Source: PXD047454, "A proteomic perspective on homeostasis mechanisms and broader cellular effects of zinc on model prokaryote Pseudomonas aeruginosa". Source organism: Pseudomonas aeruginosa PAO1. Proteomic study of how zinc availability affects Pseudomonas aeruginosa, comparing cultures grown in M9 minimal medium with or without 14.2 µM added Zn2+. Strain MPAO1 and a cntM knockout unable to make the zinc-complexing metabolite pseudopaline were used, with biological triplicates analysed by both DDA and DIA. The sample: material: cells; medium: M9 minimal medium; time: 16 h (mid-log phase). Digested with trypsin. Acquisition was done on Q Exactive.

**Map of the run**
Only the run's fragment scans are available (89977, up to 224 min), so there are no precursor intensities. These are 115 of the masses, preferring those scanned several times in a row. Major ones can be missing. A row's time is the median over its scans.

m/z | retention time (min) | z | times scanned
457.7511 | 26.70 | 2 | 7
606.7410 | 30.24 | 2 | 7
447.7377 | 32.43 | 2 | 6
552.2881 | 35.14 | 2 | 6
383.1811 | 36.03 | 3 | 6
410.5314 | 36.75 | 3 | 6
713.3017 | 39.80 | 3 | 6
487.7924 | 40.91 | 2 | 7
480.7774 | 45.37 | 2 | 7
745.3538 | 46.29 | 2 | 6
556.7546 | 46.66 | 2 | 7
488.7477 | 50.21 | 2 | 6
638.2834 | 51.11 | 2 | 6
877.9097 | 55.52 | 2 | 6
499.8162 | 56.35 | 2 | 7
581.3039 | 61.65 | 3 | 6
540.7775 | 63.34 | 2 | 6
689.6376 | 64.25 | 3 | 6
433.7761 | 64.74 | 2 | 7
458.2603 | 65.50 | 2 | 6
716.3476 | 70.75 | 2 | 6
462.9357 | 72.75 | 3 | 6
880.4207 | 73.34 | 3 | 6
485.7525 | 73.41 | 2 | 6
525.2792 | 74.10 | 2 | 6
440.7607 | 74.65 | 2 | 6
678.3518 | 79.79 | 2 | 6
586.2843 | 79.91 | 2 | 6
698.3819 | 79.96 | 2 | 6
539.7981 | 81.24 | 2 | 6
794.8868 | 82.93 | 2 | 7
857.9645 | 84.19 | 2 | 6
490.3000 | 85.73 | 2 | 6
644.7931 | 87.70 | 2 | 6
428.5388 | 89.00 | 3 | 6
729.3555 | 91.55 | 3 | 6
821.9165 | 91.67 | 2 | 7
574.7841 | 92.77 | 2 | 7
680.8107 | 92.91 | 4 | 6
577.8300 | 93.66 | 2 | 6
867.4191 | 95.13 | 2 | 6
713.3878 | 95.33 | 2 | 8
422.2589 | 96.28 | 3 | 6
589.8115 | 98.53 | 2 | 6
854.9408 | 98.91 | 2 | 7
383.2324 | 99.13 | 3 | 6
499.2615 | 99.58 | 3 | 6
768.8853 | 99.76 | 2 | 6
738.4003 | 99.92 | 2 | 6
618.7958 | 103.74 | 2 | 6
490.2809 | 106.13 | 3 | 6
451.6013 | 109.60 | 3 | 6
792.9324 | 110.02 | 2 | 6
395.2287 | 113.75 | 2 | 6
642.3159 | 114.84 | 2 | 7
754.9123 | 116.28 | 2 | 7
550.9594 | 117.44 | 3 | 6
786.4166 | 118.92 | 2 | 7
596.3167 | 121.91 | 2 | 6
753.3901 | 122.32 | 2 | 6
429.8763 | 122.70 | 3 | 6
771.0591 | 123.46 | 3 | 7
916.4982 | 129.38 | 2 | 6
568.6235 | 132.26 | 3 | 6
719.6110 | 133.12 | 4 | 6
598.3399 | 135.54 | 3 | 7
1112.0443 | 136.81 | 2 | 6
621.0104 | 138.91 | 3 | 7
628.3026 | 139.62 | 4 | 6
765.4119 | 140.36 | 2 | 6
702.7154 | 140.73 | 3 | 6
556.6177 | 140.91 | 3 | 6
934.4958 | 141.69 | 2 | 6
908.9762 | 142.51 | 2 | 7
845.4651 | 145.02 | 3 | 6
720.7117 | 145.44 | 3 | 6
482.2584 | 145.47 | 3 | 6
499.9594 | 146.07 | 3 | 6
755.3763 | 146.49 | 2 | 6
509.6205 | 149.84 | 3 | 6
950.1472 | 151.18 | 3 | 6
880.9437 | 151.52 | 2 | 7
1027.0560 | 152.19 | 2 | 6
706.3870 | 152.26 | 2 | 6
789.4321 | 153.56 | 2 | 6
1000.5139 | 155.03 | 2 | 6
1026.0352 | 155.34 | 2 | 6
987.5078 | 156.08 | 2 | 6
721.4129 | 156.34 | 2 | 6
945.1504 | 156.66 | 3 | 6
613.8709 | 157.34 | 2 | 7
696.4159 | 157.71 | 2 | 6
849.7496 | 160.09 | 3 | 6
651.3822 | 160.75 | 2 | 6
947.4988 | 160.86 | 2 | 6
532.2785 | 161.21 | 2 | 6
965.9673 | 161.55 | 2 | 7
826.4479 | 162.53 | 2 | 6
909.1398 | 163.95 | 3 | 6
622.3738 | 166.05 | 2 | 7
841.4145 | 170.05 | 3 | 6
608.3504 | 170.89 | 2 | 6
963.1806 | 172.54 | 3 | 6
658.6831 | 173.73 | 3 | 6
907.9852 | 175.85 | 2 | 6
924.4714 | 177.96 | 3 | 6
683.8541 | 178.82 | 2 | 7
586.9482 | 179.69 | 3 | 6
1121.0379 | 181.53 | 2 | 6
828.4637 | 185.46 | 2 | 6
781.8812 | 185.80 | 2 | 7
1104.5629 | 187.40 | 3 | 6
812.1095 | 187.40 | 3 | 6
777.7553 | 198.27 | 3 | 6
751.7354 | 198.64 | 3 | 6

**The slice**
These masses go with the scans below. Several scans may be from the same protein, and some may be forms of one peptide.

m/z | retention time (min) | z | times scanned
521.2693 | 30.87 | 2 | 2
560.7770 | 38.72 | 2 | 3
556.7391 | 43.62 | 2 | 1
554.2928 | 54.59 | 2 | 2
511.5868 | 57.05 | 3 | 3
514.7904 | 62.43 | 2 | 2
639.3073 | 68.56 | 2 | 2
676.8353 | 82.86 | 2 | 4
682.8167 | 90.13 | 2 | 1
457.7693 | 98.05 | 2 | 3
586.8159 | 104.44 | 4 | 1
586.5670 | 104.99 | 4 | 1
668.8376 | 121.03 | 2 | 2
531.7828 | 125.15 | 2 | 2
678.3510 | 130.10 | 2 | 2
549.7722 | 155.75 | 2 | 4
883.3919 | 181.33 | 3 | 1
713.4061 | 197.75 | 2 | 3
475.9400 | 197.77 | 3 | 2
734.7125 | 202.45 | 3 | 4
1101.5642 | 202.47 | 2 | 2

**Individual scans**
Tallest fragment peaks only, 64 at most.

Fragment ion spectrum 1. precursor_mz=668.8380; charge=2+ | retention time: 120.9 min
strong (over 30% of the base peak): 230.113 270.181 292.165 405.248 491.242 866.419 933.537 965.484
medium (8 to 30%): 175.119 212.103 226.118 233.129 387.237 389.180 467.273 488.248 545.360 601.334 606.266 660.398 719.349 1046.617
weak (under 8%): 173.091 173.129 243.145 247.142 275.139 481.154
Peak labels:
ion	m/z
y(1)+	175.119
y(4)+	491.242
y(5)+	606.266
y(6)+	719.349
y(7)+	866.419
y(8)+	965.484
b(3)-H2O+	226.118
internal-AT	173.091
internal-TQ-H2O	212.103
internal-TQ	230.113
internal-VF	247.142
Sequence: AATQVFIDAMNR [99%]
From: Cytochrome c (PA0541, Q9I5Z5)

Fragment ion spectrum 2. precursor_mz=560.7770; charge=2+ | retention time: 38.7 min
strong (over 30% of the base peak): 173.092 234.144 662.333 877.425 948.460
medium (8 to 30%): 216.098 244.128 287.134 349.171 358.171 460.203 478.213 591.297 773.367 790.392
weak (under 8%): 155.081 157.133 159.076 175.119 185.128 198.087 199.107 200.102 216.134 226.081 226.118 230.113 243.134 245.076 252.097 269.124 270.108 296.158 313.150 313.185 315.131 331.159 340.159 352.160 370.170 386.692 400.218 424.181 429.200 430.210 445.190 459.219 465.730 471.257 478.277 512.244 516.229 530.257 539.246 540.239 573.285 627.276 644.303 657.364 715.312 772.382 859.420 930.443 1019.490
Peak labels:
ion	m/z
y(2)+	234.144
y(3)+	349.171
y(4)+	478.213
y(5)+	591.297
y(6)+	662.333
y(7)+	790.392
y(8)+	877.425
y(9)+	948.460
y(10)+	1019.490
b(2)+	173.092
b(3)+	244.128
b(4)+	331.159
b(5)+	459.219
b(6)+	530.257
b(8)+	772.382
y(4)-H2O+	460.203
y(5)-H2O+	573.285
y(7)-NH3+	773.367
y(7)-H2O++	386.692
y(8)-H2O+	859.420
y(8)-H2O++	430.210
y(9)-H2O+	930.443
y(9)-H2O++	465.730
b(2)-H2O+	155.081
b(3)-H2O+	226.118
b(4)-H2O+	313.150
b(6)-H2O+	512.244
a(3)+	216.134
internal-AL-CO	157.133
internal-AS	159.076
internal-AL	185.128
internal-SQ-H2O	198.087
internal-QA	200.102
internal-SQ	216.098
internal-AAS	230.113
internal-LE	243.134
internal-ED	245.076
internal-ASQ-H2O	269.124
internal-ASQ	287.134
internal-QAL	313.185
internal-AASQ	358.171
internal-SQAL	400.218
internal-ALED	429.200
internal-LEDS	445.190
Sequence: TAASQALEDSK [99%]
From: Peptide chain release factor 2 (prfB, E1JGJ8)

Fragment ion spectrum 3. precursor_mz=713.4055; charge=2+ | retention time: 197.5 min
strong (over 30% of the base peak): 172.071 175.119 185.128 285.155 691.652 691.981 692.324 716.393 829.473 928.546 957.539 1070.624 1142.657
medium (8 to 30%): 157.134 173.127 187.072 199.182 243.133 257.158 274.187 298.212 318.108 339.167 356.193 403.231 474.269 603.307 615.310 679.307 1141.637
Peak labels:
ion	m/z
y(1)+	175.119
y(3)+	403.231
y(4)+	474.269
y(5)+	603.307
y(6)+	716.393
y(7)+	829.473
y(8)+	957.539
y(9)+	1070.624
y(10)+	1141.637
b(2)+	172.071
b(3)+	285.155
b(4)+	356.193
b(4)-NH3+	339.167
a(3)+	257.158
internal-LA-CO	157.134
internal-LA	185.128
internal-LE	243.133
internal-LAL	298.212
Sequence: GNLALQILEAVER [99%]
From: Flagellar motor switch protein FliM (fliM, Q51465)

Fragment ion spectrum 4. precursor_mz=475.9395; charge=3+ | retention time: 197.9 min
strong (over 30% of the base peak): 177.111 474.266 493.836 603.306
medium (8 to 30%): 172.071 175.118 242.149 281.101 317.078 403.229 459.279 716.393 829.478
The same neutral mass as scan 3, at another charge and at about the same time. The peaks in common include scan 3's b(2)+, y(1)+, y(3)+, y(4)+, y(5)+, y(6)+ and y(7)+.
Peak labels:
ion	m/z
y(1)+	175.118
y(3)+	403.229
y(4)+	474.266
y(5)+	603.306
y(6)+	716.393
y(7)+	829.478
b(2)+	172.071
internal-LQ	242.149
Sequence: GNLALQILEAVER [99%]
From: Flagellar motor switch protein FliM (fliM, Q51465)

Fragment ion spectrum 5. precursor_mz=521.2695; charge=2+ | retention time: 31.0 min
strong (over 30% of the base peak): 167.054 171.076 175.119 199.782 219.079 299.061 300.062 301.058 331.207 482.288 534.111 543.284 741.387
Peak labels:
ion	m/z
y(1)+	175.119
y(3)+	331.207
y(5)+	543.284
y(7)+	741.387
Sequence: QATPTPDGVR [90%]
From: Cytochrome c (PA0541, Q9I5Z5)

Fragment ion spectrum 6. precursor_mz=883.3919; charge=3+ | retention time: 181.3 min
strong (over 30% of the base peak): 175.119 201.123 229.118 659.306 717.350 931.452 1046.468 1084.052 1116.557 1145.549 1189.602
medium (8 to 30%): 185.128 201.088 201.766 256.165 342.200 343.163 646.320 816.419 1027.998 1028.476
Peak labels:
ion	m/z
y(1)+	175.119
y(5)+	646.320
y(6)+	717.350
y(7)+	816.419
y(8)+	931.452
y(9)+	1046.468
y(10)+	1145.549
b(2)+	229.118
b(3)+	342.200
b(6)+	659.306
y(9)-H2O+	1028.476
a(2)+	201.123
internal-NEV	343.163
Sequence: DLLDMAVEEDDEGAVDDVANEVER [90%]
From: Peptide chain release factor 2 (prfB, E1JGJ8)

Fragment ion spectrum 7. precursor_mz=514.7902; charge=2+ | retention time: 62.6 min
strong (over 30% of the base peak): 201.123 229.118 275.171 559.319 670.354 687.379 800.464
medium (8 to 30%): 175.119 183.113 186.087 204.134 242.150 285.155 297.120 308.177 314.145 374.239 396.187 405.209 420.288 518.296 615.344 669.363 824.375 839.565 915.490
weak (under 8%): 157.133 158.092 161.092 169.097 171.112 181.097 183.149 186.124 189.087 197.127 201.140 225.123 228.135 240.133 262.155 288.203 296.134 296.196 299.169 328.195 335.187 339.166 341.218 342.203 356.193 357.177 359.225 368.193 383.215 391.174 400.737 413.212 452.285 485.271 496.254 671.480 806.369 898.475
Peak labels:
ion	m/z
y(2)+	204.134
y(3)+	275.171
y(4)+	374.239
y(6)+	559.319
y(7)+	687.379
y(8)+	800.464
y(8)++	400.737
y(9)+	915.490
b(2)+	229.118
b(3)+	342.203
y(2)-H2O+	186.124
y(5)-NH3+	485.271
y(7)-NH3+	670.354
a(2)+	201.123
internal-QG-CO	158.092
internal-VA	171.112
internal-QG	186.087
internal-QV	228.135
internal-LQ	242.150
internal-GQV	285.155
internal-LQG	299.169
internal-QGQ	314.145
internal-GQVA	356.193
internal-DLQ	357.177
internal-QGQV	413.212
Sequence: LDLQGQVAGK [99%]
From: ProQ/FinO domain-containing protein (PA2582, Q9I0Q4)

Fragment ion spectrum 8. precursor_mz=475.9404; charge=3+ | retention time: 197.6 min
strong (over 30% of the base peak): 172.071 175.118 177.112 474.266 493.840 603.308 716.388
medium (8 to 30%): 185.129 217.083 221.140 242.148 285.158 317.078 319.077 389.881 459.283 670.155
Same precursor as scan 4 and at about the same time. Recurring here: scan 4's b(2)+, y(1)+, y(4)+, y(5)+ and y(6)+.
Peak labels:
ion	m/z
y(1)+	175.118
y(4)+	474.266
y(5)+	603.308
y(6)+	716.388
b(2)+	172.071
b(3)+	285.158
internal-LA	185.129
internal-LQ	242.148
Sequence: GNLALQILEAVER [99%]
From: Flagellar motor switch protein FliM (fliM, Q51465)

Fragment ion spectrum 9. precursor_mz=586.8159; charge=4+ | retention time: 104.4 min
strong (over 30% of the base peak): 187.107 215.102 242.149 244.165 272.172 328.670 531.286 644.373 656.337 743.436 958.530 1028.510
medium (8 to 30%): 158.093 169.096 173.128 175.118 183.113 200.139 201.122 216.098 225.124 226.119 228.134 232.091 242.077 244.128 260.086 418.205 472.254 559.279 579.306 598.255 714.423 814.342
Peak labels:
ion	m/z
y(1)+	175.118
y(4)+	531.286
y(5)+	644.373
y(6)+	743.436
b(4)+	418.205
y(1)-NH3+	158.093
internal-LAG	242.149
Sequence: QAFASLLAGERGEQAAVLLDQR as its M+1 isotope [60%]; or something unlisted [40%]
From: Tetratricopeptide repeat protein (GNQ20_04345, A0A6A9JZ22), if the peptide is right

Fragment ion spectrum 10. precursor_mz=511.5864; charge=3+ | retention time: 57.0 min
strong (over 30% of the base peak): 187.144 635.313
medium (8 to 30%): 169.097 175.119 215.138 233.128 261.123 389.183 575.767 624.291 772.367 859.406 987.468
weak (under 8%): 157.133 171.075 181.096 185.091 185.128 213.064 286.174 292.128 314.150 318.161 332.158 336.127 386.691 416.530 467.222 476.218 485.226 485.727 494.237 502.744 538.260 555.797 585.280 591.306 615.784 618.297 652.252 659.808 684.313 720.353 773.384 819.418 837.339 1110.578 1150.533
Peak labels:
ion	m/z
y(1)+	175.119
y(3)+	467.222
y(4)+	538.260
y(5)+	635.313
y(5)++	318.161
y(6)+	772.367
y(6)++	386.691
y(7)+	859.406
y(8)+	987.468
y(8)++	494.237
y(9)+	1150.533
y(9)++	575.767
y(10)++	624.291
y(10)+++	416.530
y(11)++	659.808
b(2)+	215.138
b(3)+	286.174
y(4)-NH3++	261.123
y(5)-NH3+	618.297
y(8)-H2O++	485.226
y(8)-NH3++	485.727
y(10)-NH3++	615.784
a(2)+	187.144
internal-IA-CO	157.133
internal-AP	169.097
internal-IA	185.128
internal-YQ	292.128
internal-APY	332.158
internal-PYQ	389.183
Sequence: TIAPYQSHPAYER [99%]
From: Alpha-1,6-rhamnosyltransferase MigA (migA, Q9I5M1)

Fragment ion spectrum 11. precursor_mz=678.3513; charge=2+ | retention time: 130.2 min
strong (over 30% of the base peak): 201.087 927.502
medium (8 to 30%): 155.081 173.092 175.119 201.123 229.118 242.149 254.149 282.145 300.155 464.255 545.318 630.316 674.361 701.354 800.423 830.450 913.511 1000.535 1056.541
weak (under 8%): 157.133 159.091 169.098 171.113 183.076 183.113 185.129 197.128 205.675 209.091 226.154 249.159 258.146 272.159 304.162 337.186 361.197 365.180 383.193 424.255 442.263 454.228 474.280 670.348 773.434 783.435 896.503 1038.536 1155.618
Peak labels:
ion	m/z
y(1)+	175.119
y(2)+	361.197
y(3)+	474.280
y(4)+	545.318
y(5)+	674.361
y(6)+	773.434
y(7)+	830.450
y(8)+	927.502
y(8)++	464.255
y(9)+	1056.541
y(10)+	1155.618
b(2)+	201.087
b(3)+	300.155
y(9)-H2O+	1038.536
b(2)-H2O+	183.076
b(3)-H2O+	282.145
a(2)+	173.092
a(3)+	272.159
internal-PG	155.081
internal-AI-CO	157.133
internal-AV	171.113
internal-AI	185.129
internal-VE-CO	201.123
internal-VE	229.118
internal-PGV	254.149
internal-VEPG	383.193
internal-PGVEA	454.228
immonium W	159.091
Sequence: EAVEPGVEAIWR [99%]
From: ProQ/FinO domain-containing protein (PA2582, Q9I0Q4)

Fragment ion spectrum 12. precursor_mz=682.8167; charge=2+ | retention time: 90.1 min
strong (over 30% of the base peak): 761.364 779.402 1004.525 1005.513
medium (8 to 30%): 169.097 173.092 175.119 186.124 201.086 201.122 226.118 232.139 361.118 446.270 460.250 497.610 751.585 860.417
Peak labels:
ion	m/z
y(1)+	175.119
y(4)+	446.270
y(7)+	779.402
y(9)+	1004.525
b(3)+	361.118
Sequence: MNDPQGFEAISR [90%]
From: Probable amino acid permease (PA2079, Q9I236)

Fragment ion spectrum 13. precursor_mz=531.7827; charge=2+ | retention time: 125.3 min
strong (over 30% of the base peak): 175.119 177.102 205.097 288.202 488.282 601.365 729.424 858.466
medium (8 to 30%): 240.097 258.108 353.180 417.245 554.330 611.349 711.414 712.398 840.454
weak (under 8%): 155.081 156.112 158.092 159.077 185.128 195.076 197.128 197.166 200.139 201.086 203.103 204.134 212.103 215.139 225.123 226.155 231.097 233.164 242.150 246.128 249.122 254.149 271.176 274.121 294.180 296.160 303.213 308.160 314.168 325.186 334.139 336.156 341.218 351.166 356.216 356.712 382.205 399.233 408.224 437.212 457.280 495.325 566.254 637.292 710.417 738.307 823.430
Peak labels:
ion	m/z
y(1)+	175.119
y(2)+	288.202
y(3)+	417.245
y(4)+	488.282
y(5)+	601.365
y(6)+	729.424
y(7)+	858.466
b(2)+	205.097
b(3)+	334.139
y(1)-NH3+	158.092
y(2)-NH3+	271.176
y(3)-H2O+	399.233
y(6)-H2O+	711.414
y(6)-NH3+	712.398
y(7)-H2O+	840.454
a(2)+	177.102
internal-LA	185.128
internal-AE	201.086
internal-EQ-H2O	240.097
internal-QL	242.150
internal-EQ	258.108
internal-LAE-H2O	296.160
internal-LAE	314.168
Sequence: GFEQLAELR [99%]
From: ProQ/FinO domain-containing protein (PA2582, Q9I0Q4)

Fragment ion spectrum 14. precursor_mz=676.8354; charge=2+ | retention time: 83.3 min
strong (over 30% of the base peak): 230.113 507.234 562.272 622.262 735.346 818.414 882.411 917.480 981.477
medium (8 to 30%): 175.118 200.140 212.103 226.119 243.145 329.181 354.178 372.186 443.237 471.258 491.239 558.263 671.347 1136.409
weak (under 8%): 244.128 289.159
Against scan 1, the neutral mass is about 15.99 Da heavier. The peaks in common include scan 1's y(1)+. Moved by the same mass: that scan's y(4)+ to 507.234, y(5)+ to 622.262, y(6)+ to 735.346, y(7)+ to 882.411, y(8)+ to 981.477.
Peak labels:
ion	m/z
y(1)+	175.118
y(2)+	289.159
y(4)+	507.234
y(5)+	622.262
y(6)+	735.346
y(7)+	882.411
y(8)+	981.477
y(8)++	491.239
b(3)+	244.128
b(4)+	372.186
b(5)+	471.258
b(9)+	917.480
y(4)-CH4SO+	443.237
y(5)-CH4SO+	558.263
y(6)-CH4SO+	671.347
y(7)-CH4SO+	818.414
b(3)-H2O+	226.119
b(4)-H2O+	354.178
internal-TQ-H2O	212.103
internal-TQ	230.113
internal-TQV	329.181
Sequence: AATQVFIDAM(ox)NR [99%]
From: Cytochrome c (PA0541, Q9I5Z5)

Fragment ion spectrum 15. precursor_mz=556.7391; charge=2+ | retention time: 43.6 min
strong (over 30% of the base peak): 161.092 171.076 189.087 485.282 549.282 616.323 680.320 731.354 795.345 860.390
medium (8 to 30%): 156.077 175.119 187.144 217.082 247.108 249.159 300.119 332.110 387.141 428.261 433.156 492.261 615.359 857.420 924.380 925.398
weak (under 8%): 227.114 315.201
Peak labels:
ion	m/z
y(1)+	175.119
y(4)+	492.261
y(5)+	549.282
y(6)+	680.320
y(7)+	795.345
y(8)+	924.380
b(2)+	189.087
b(4)+	433.156
y(4)-CH4SO+	428.261
y(5)-CH4SO+	485.282
y(6)-CH4SO+	616.323
y(7)-CH4SO+	731.354
y(8)-CH4SO+	860.390
b(2)-H2O+	171.076
b(3)-H2O+	300.119
a(2)+	161.092
internal-SE	217.082
internal-SED	332.110
Sequence: TSEDMGGM(ox)LR [99%]
From: Cytochrome c (PA0541, Q9I5Z5)

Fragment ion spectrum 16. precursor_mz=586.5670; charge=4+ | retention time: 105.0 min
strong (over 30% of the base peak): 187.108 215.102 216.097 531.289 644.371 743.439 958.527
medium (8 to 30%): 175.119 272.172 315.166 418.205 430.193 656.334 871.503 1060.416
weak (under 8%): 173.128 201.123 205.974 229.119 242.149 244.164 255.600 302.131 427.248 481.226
Peak labels:
ion	m/z
y(1)+	175.119
y(4)+	531.289
y(5)+	644.371
y(6)+	743.439
b(4)+	418.205
internal-SL-CO	173.128
internal-SL	201.123
internal-LD	229.119
internal-LAG	242.149
Sequence: QAFASLLAGERGEQAAVLLDQR [60%]; or something unlisted [40%]
From: Tetratricopeptide repeat protein (GNQ20_04345, A0A6A9JZ22), if the peptide is right

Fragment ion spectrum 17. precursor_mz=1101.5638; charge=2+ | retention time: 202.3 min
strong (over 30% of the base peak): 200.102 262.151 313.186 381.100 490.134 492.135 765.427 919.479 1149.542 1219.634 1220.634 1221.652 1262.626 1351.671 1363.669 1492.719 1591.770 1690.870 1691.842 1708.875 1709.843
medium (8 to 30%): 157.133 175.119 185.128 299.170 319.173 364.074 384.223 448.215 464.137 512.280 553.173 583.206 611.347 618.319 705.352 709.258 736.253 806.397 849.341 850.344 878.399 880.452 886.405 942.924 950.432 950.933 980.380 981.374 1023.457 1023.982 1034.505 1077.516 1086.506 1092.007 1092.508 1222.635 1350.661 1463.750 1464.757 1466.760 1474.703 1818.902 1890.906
Peak labels:
ion	m/z
y(1)+	175.119
y(2)+	262.151
y(4)+	448.215
y(6)+	618.319
y(7)+	705.352
y(8)+	806.397
y(9)+	919.479
y(10)+	1034.505
y(11)+	1149.542
y(12)+	1262.626
y(13)+	1363.669
y(14)+	1492.719
y(15)+	1591.770
y(17)+	1818.902
b(2)+	200.102
b(3)+	313.186
b(4)+	384.223
b(5)+	512.280
b(6)+	611.347
y(14)-H2O+	1474.703
internal-LA-CO	157.133
internal-LA	185.128
internal-AQV	299.170
Sequence: AQLAQVVETLDDLTSGLADSR [99%]
From: Peptide chain release factor 2 (prfB, E1JGJ8)

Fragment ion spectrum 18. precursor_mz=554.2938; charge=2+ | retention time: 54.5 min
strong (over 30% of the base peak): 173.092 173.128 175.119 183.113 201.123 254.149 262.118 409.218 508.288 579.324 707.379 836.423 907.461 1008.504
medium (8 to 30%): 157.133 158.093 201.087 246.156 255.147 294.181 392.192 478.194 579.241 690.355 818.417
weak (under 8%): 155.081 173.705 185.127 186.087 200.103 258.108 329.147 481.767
Peak labels:
ion	m/z
y(1)+	175.119
y(2)+	246.156
y(3)+	409.218
y(4)+	508.288
y(5)+	579.324
y(6)+	707.379
y(7)+	836.423
y(8)+	907.461
y(9)+	1008.504
b(2)+	201.123
y(1)-NH3+	158.093
y(3)-NH3+	392.192
y(6)-NH3+	690.355
y(7)-H2O+	818.417
b(2)-H2O+	183.113
b(3)-H2O+	254.149
a(2)+	173.128
internal-TA-H2O	155.081
internal-TA	173.092
internal-QA	200.103
internal-AE	201.087
internal-EQ	258.108
internal-AEQ	329.147
Sequence: VTAEQAVYAR [99%]
From: ProQ/FinO domain-containing protein (PA2582, Q9I0Q4)

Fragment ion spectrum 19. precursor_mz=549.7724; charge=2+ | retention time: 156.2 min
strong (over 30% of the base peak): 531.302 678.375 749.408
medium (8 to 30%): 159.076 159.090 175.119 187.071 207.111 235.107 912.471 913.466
Peak labels:
ion	m/z
y(1)+	175.119
y(4)+	531.302
y(5)+	678.375
y(6)+	749.408
y(7)+	912.471
b(2)+	187.071
a(2)+	159.076
internal-YA-CO	207.111
internal-YA	235.107
immonium W	159.090
y(7)+ isotope	913.466
Sequence: GEYAFGWLR [99%]
From: Peptide chain release factor 2 (prfB, E1JGJ8)

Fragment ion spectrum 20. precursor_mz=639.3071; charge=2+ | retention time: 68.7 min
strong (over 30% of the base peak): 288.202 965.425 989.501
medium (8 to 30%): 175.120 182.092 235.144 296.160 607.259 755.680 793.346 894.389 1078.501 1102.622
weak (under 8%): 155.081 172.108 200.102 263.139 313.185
Peak labels:
ion	m/z
y(1)+	175.120
y(5)+	607.259
y(6)+	793.346
y(7)+	894.389
y(8)+	965.425
y(9)+	1078.501
b(2)+	200.102
b(3)+	313.185
b(2)-H2O+	182.092
b(3)-NH3+	296.160
a(2)+	172.108
Sequence: QAIATWC(cam)QGSR [99%]
From: ProQ/FinO domain-containing protein (PA2582, Q9I0Q4)

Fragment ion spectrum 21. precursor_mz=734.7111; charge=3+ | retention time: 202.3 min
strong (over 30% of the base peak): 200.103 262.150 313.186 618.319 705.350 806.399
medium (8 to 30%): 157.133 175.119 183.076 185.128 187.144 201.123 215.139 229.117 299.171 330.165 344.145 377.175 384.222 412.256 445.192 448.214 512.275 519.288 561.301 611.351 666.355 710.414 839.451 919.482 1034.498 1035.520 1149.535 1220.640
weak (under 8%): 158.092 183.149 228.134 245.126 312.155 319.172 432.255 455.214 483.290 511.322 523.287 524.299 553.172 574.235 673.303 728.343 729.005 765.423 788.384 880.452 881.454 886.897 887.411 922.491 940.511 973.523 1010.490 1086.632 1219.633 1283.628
The same neutral mass as scan 17, at another charge and at about the same time. The peaks in common include scan 17's y(2)+, y(4)+, y(6)+, y(7)+, y(8)+, y(9)+, y(10)+ and y(11)+.
Peak labels:
ion	m/z
y(1)+	175.119
y(2)+	262.150
y(3)+	377.175
y(4)+	448.214
y(5)+	561.301
y(6)+	618.319
y(7)+	705.350
y(8)+	806.399
y(9)+	919.482
y(10)+	1034.498
y(11)+	1149.535
b(2)+	200.103
b(3)+	313.186
b(4)+	384.222
b(5)+	512.275
b(6)+	611.351
b(7)+	710.414
b(8)+	839.451
b(9)+	940.511
y(1)-NH3+	158.092
y(2)-NH3+	245.126
y(8)-H2O+	788.384
b(2)-NH3+	183.076
b(9)-H2O+	922.491
internal-LA-CO	157.133
internal-LA	185.128
internal-TL-CO	187.144
internal-VE-CO	201.123
internal-TL	215.139
internal-QV	228.134
internal-VE	229.117
internal-AQV	299.171
internal-VET-H2O	312.155
internal-VET	330.165
internal-LDD	344.145
internal-LAQV	412.256
internal-TLDD	445.192
Sequence: AQLAQVVETLDDLTSGLADSR [99%]
From: Peptide chain release factor 2 (prfB, E1JGJ8)

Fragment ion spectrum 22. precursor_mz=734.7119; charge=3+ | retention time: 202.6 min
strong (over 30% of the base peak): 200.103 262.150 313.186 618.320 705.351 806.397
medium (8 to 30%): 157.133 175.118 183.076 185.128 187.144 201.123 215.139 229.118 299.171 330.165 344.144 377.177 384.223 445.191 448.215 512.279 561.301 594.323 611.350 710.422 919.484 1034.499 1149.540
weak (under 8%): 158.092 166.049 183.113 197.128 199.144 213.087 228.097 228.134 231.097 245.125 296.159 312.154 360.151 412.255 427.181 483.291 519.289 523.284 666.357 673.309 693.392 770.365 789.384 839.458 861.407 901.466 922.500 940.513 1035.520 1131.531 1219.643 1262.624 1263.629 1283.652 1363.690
Same neutral mass as scan 17, in a different charge state and at about the same time. Recurring here: scan 17's y(4)+, y(6)+, y(7)+, y(8)+, y(9)+, y(10)+, y(11)+ and y(12)+.
Peak labels:
ion	m/z
y(1)+	175.118
y(2)+	262.150
y(3)+	377.177
y(4)+	448.215
y(5)+	561.301
y(6)+	618.320
y(7)+	705.351
y(8)+	806.397
y(9)+	919.484
y(10)+	1034.499
y(11)+	1149.540
y(12)+	1262.624
b(2)+	200.103
b(3)+	313.186
b(4)+	384.223
b(5)+	512.279
b(6)+	611.350
b(7)+	710.422
b(8)+	839.458
b(9)+	940.513
b(12)+	1283.652
y(1)-NH3+	158.092
y(2)-NH3+	245.125
y(3)-NH3+	360.151
y(9)-H2O+	901.466
y(11)-H2O+	1131.531
b(2)-NH3+	183.076
b(3)-NH3+	296.159
b(6)-NH3+	594.323
b(7)-NH3+	693.392
b(9)-H2O+	922.500
internal-LA-CO	157.133
internal-LA	185.128
internal-TL-CO	187.144
internal-TL-H2O	197.128
internal-VV	199.144
internal-VE-CO	201.123
internal-ET-H2O	213.087
internal-TL	215.139
internal-QV	228.134
internal-VE	229.118
internal-ET	231.097
internal-AQV	299.171
internal-VET-H2O	312.154
internal-VET	330.165
internal-LDD	344.144
internal-LAQV	412.255
internal-TLDD	445.191
y(12)+ isotope	1263.629
Sequence: AQLAQVVETLDDLTSGLADSR [99%]
From: Peptide chain release factor 2 (prfB, E1JGJ8)

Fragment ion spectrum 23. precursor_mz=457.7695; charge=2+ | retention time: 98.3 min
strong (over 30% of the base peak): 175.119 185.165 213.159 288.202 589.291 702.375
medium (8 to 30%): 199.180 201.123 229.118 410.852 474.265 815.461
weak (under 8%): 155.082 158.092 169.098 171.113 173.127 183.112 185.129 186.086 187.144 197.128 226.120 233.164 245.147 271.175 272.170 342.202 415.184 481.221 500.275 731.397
Peak labels:
ion	m/z
y(1)+	175.119
y(2)+	288.202
y(4)+	474.265
y(5)+	589.291
y(6)+	702.375
y(7)+	815.461
b(2)+	213.159
y(1)-NH3+	158.092
y(2)-NH3+	271.175
a(2)+	185.165
internal-LD-CO	201.123
internal-LD	229.118
internal-LLD	342.202
internal-LDAD	415.184
Sequence: VLLDADLR [99%]
From: Alpha-1,6-rhamnosyltransferase MigA (migA, Q9I5M1)

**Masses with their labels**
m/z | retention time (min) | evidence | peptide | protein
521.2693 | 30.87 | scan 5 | QATPTPDGVR | Cytochrome c (Q9I5Z5)
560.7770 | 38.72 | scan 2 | TAASQALEDSK | prfB
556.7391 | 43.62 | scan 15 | TSEDMGGM(ox)LR | Cytochrome c (Q9I5Z5)
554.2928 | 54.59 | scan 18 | VTAEQAVYAR | ProQ/FinO domain-containing protein (Q9I0Q4)
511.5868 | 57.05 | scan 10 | TIAPYQSHPAYER | migA
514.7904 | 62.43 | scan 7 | LDLQGQVAGK | ProQ/FinO domain-containing protein (Q9I0Q4)
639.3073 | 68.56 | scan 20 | QAIATWC(cam)QGSR | ProQ/FinO domain-containing protein (Q9I0Q4)
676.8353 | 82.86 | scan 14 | AATQVFIDAM(ox)NR | Cytochrome c (Q9I5Z5)
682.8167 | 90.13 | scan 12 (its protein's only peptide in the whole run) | MNDPQGFEAISR | Probable amino acid permease (Q9I236) (rests on one peptide)
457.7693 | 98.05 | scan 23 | VLLDADLR | migA
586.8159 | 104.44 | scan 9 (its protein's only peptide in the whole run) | QAFASLLAGERGEQAAVLLDQR as its M+1 isotope (uncertain) | Tetratricopeptide repeat protein (A0A6A9JZ22), if the peptide is right (rests on one peptide)
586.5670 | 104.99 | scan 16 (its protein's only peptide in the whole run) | QAFASLLAGERGEQAAVLLDQR (uncertain) | Tetratricopeptide repeat protein (A0A6A9JZ22), if the peptide is right (rests on one peptide)
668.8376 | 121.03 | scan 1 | AATQVFIDAMNR | Cytochrome c (Q9I5Z5)
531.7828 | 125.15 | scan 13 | GFEQLAELR | ProQ/FinO domain-containing protein (Q9I0Q4)
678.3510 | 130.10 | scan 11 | EAVEPGVEAIWR | ProQ/FinO domain-containing protein (Q9I0Q4)
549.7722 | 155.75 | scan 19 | GEYAFGWLR | prfB
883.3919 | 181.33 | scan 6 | DLLDMAVEEDDEGAVDDVANEVER | prfB
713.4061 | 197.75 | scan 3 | GNLALQILEAVER | fliM
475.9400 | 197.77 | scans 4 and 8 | GNLALQILEAVER | fliM
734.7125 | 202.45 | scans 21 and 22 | AQLAQVVETLDDLTSGLADSR | prfB
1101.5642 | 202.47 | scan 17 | AQLAQVVETLDDLTSGLADSR | prfB

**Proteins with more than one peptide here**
- Scans 1, 5, 14 and 15: 3 peptides of Cytochrome c (PA0541, Q9I5Z5). These scans cover residues 41-50, 105-116 and 123-132 of its 152 residues.
- Scans 2, 6, 17, 19, 21 and 22: 4 peptides of Peptide chain release factor 2 (prfB, E1JGJ8). These scans cover residues 60-104, 184-192 and 303-313 of its 364 residues.
- Scans 7, 11, 13, 18 and 20: 5 peptides of ProQ/FinO domain-containing protein (PA2582, Q9I0Q4). These scans cover residues 2-10, 36-47, 90-100 and 112-131 of its 177 residues.
- Scans 10 and 23: 2 peptides of Alpha-1,6-rhamnosyltransferase MigA (migA, Q9I5M1). These scans cover residues 229-249 of its 299 residues.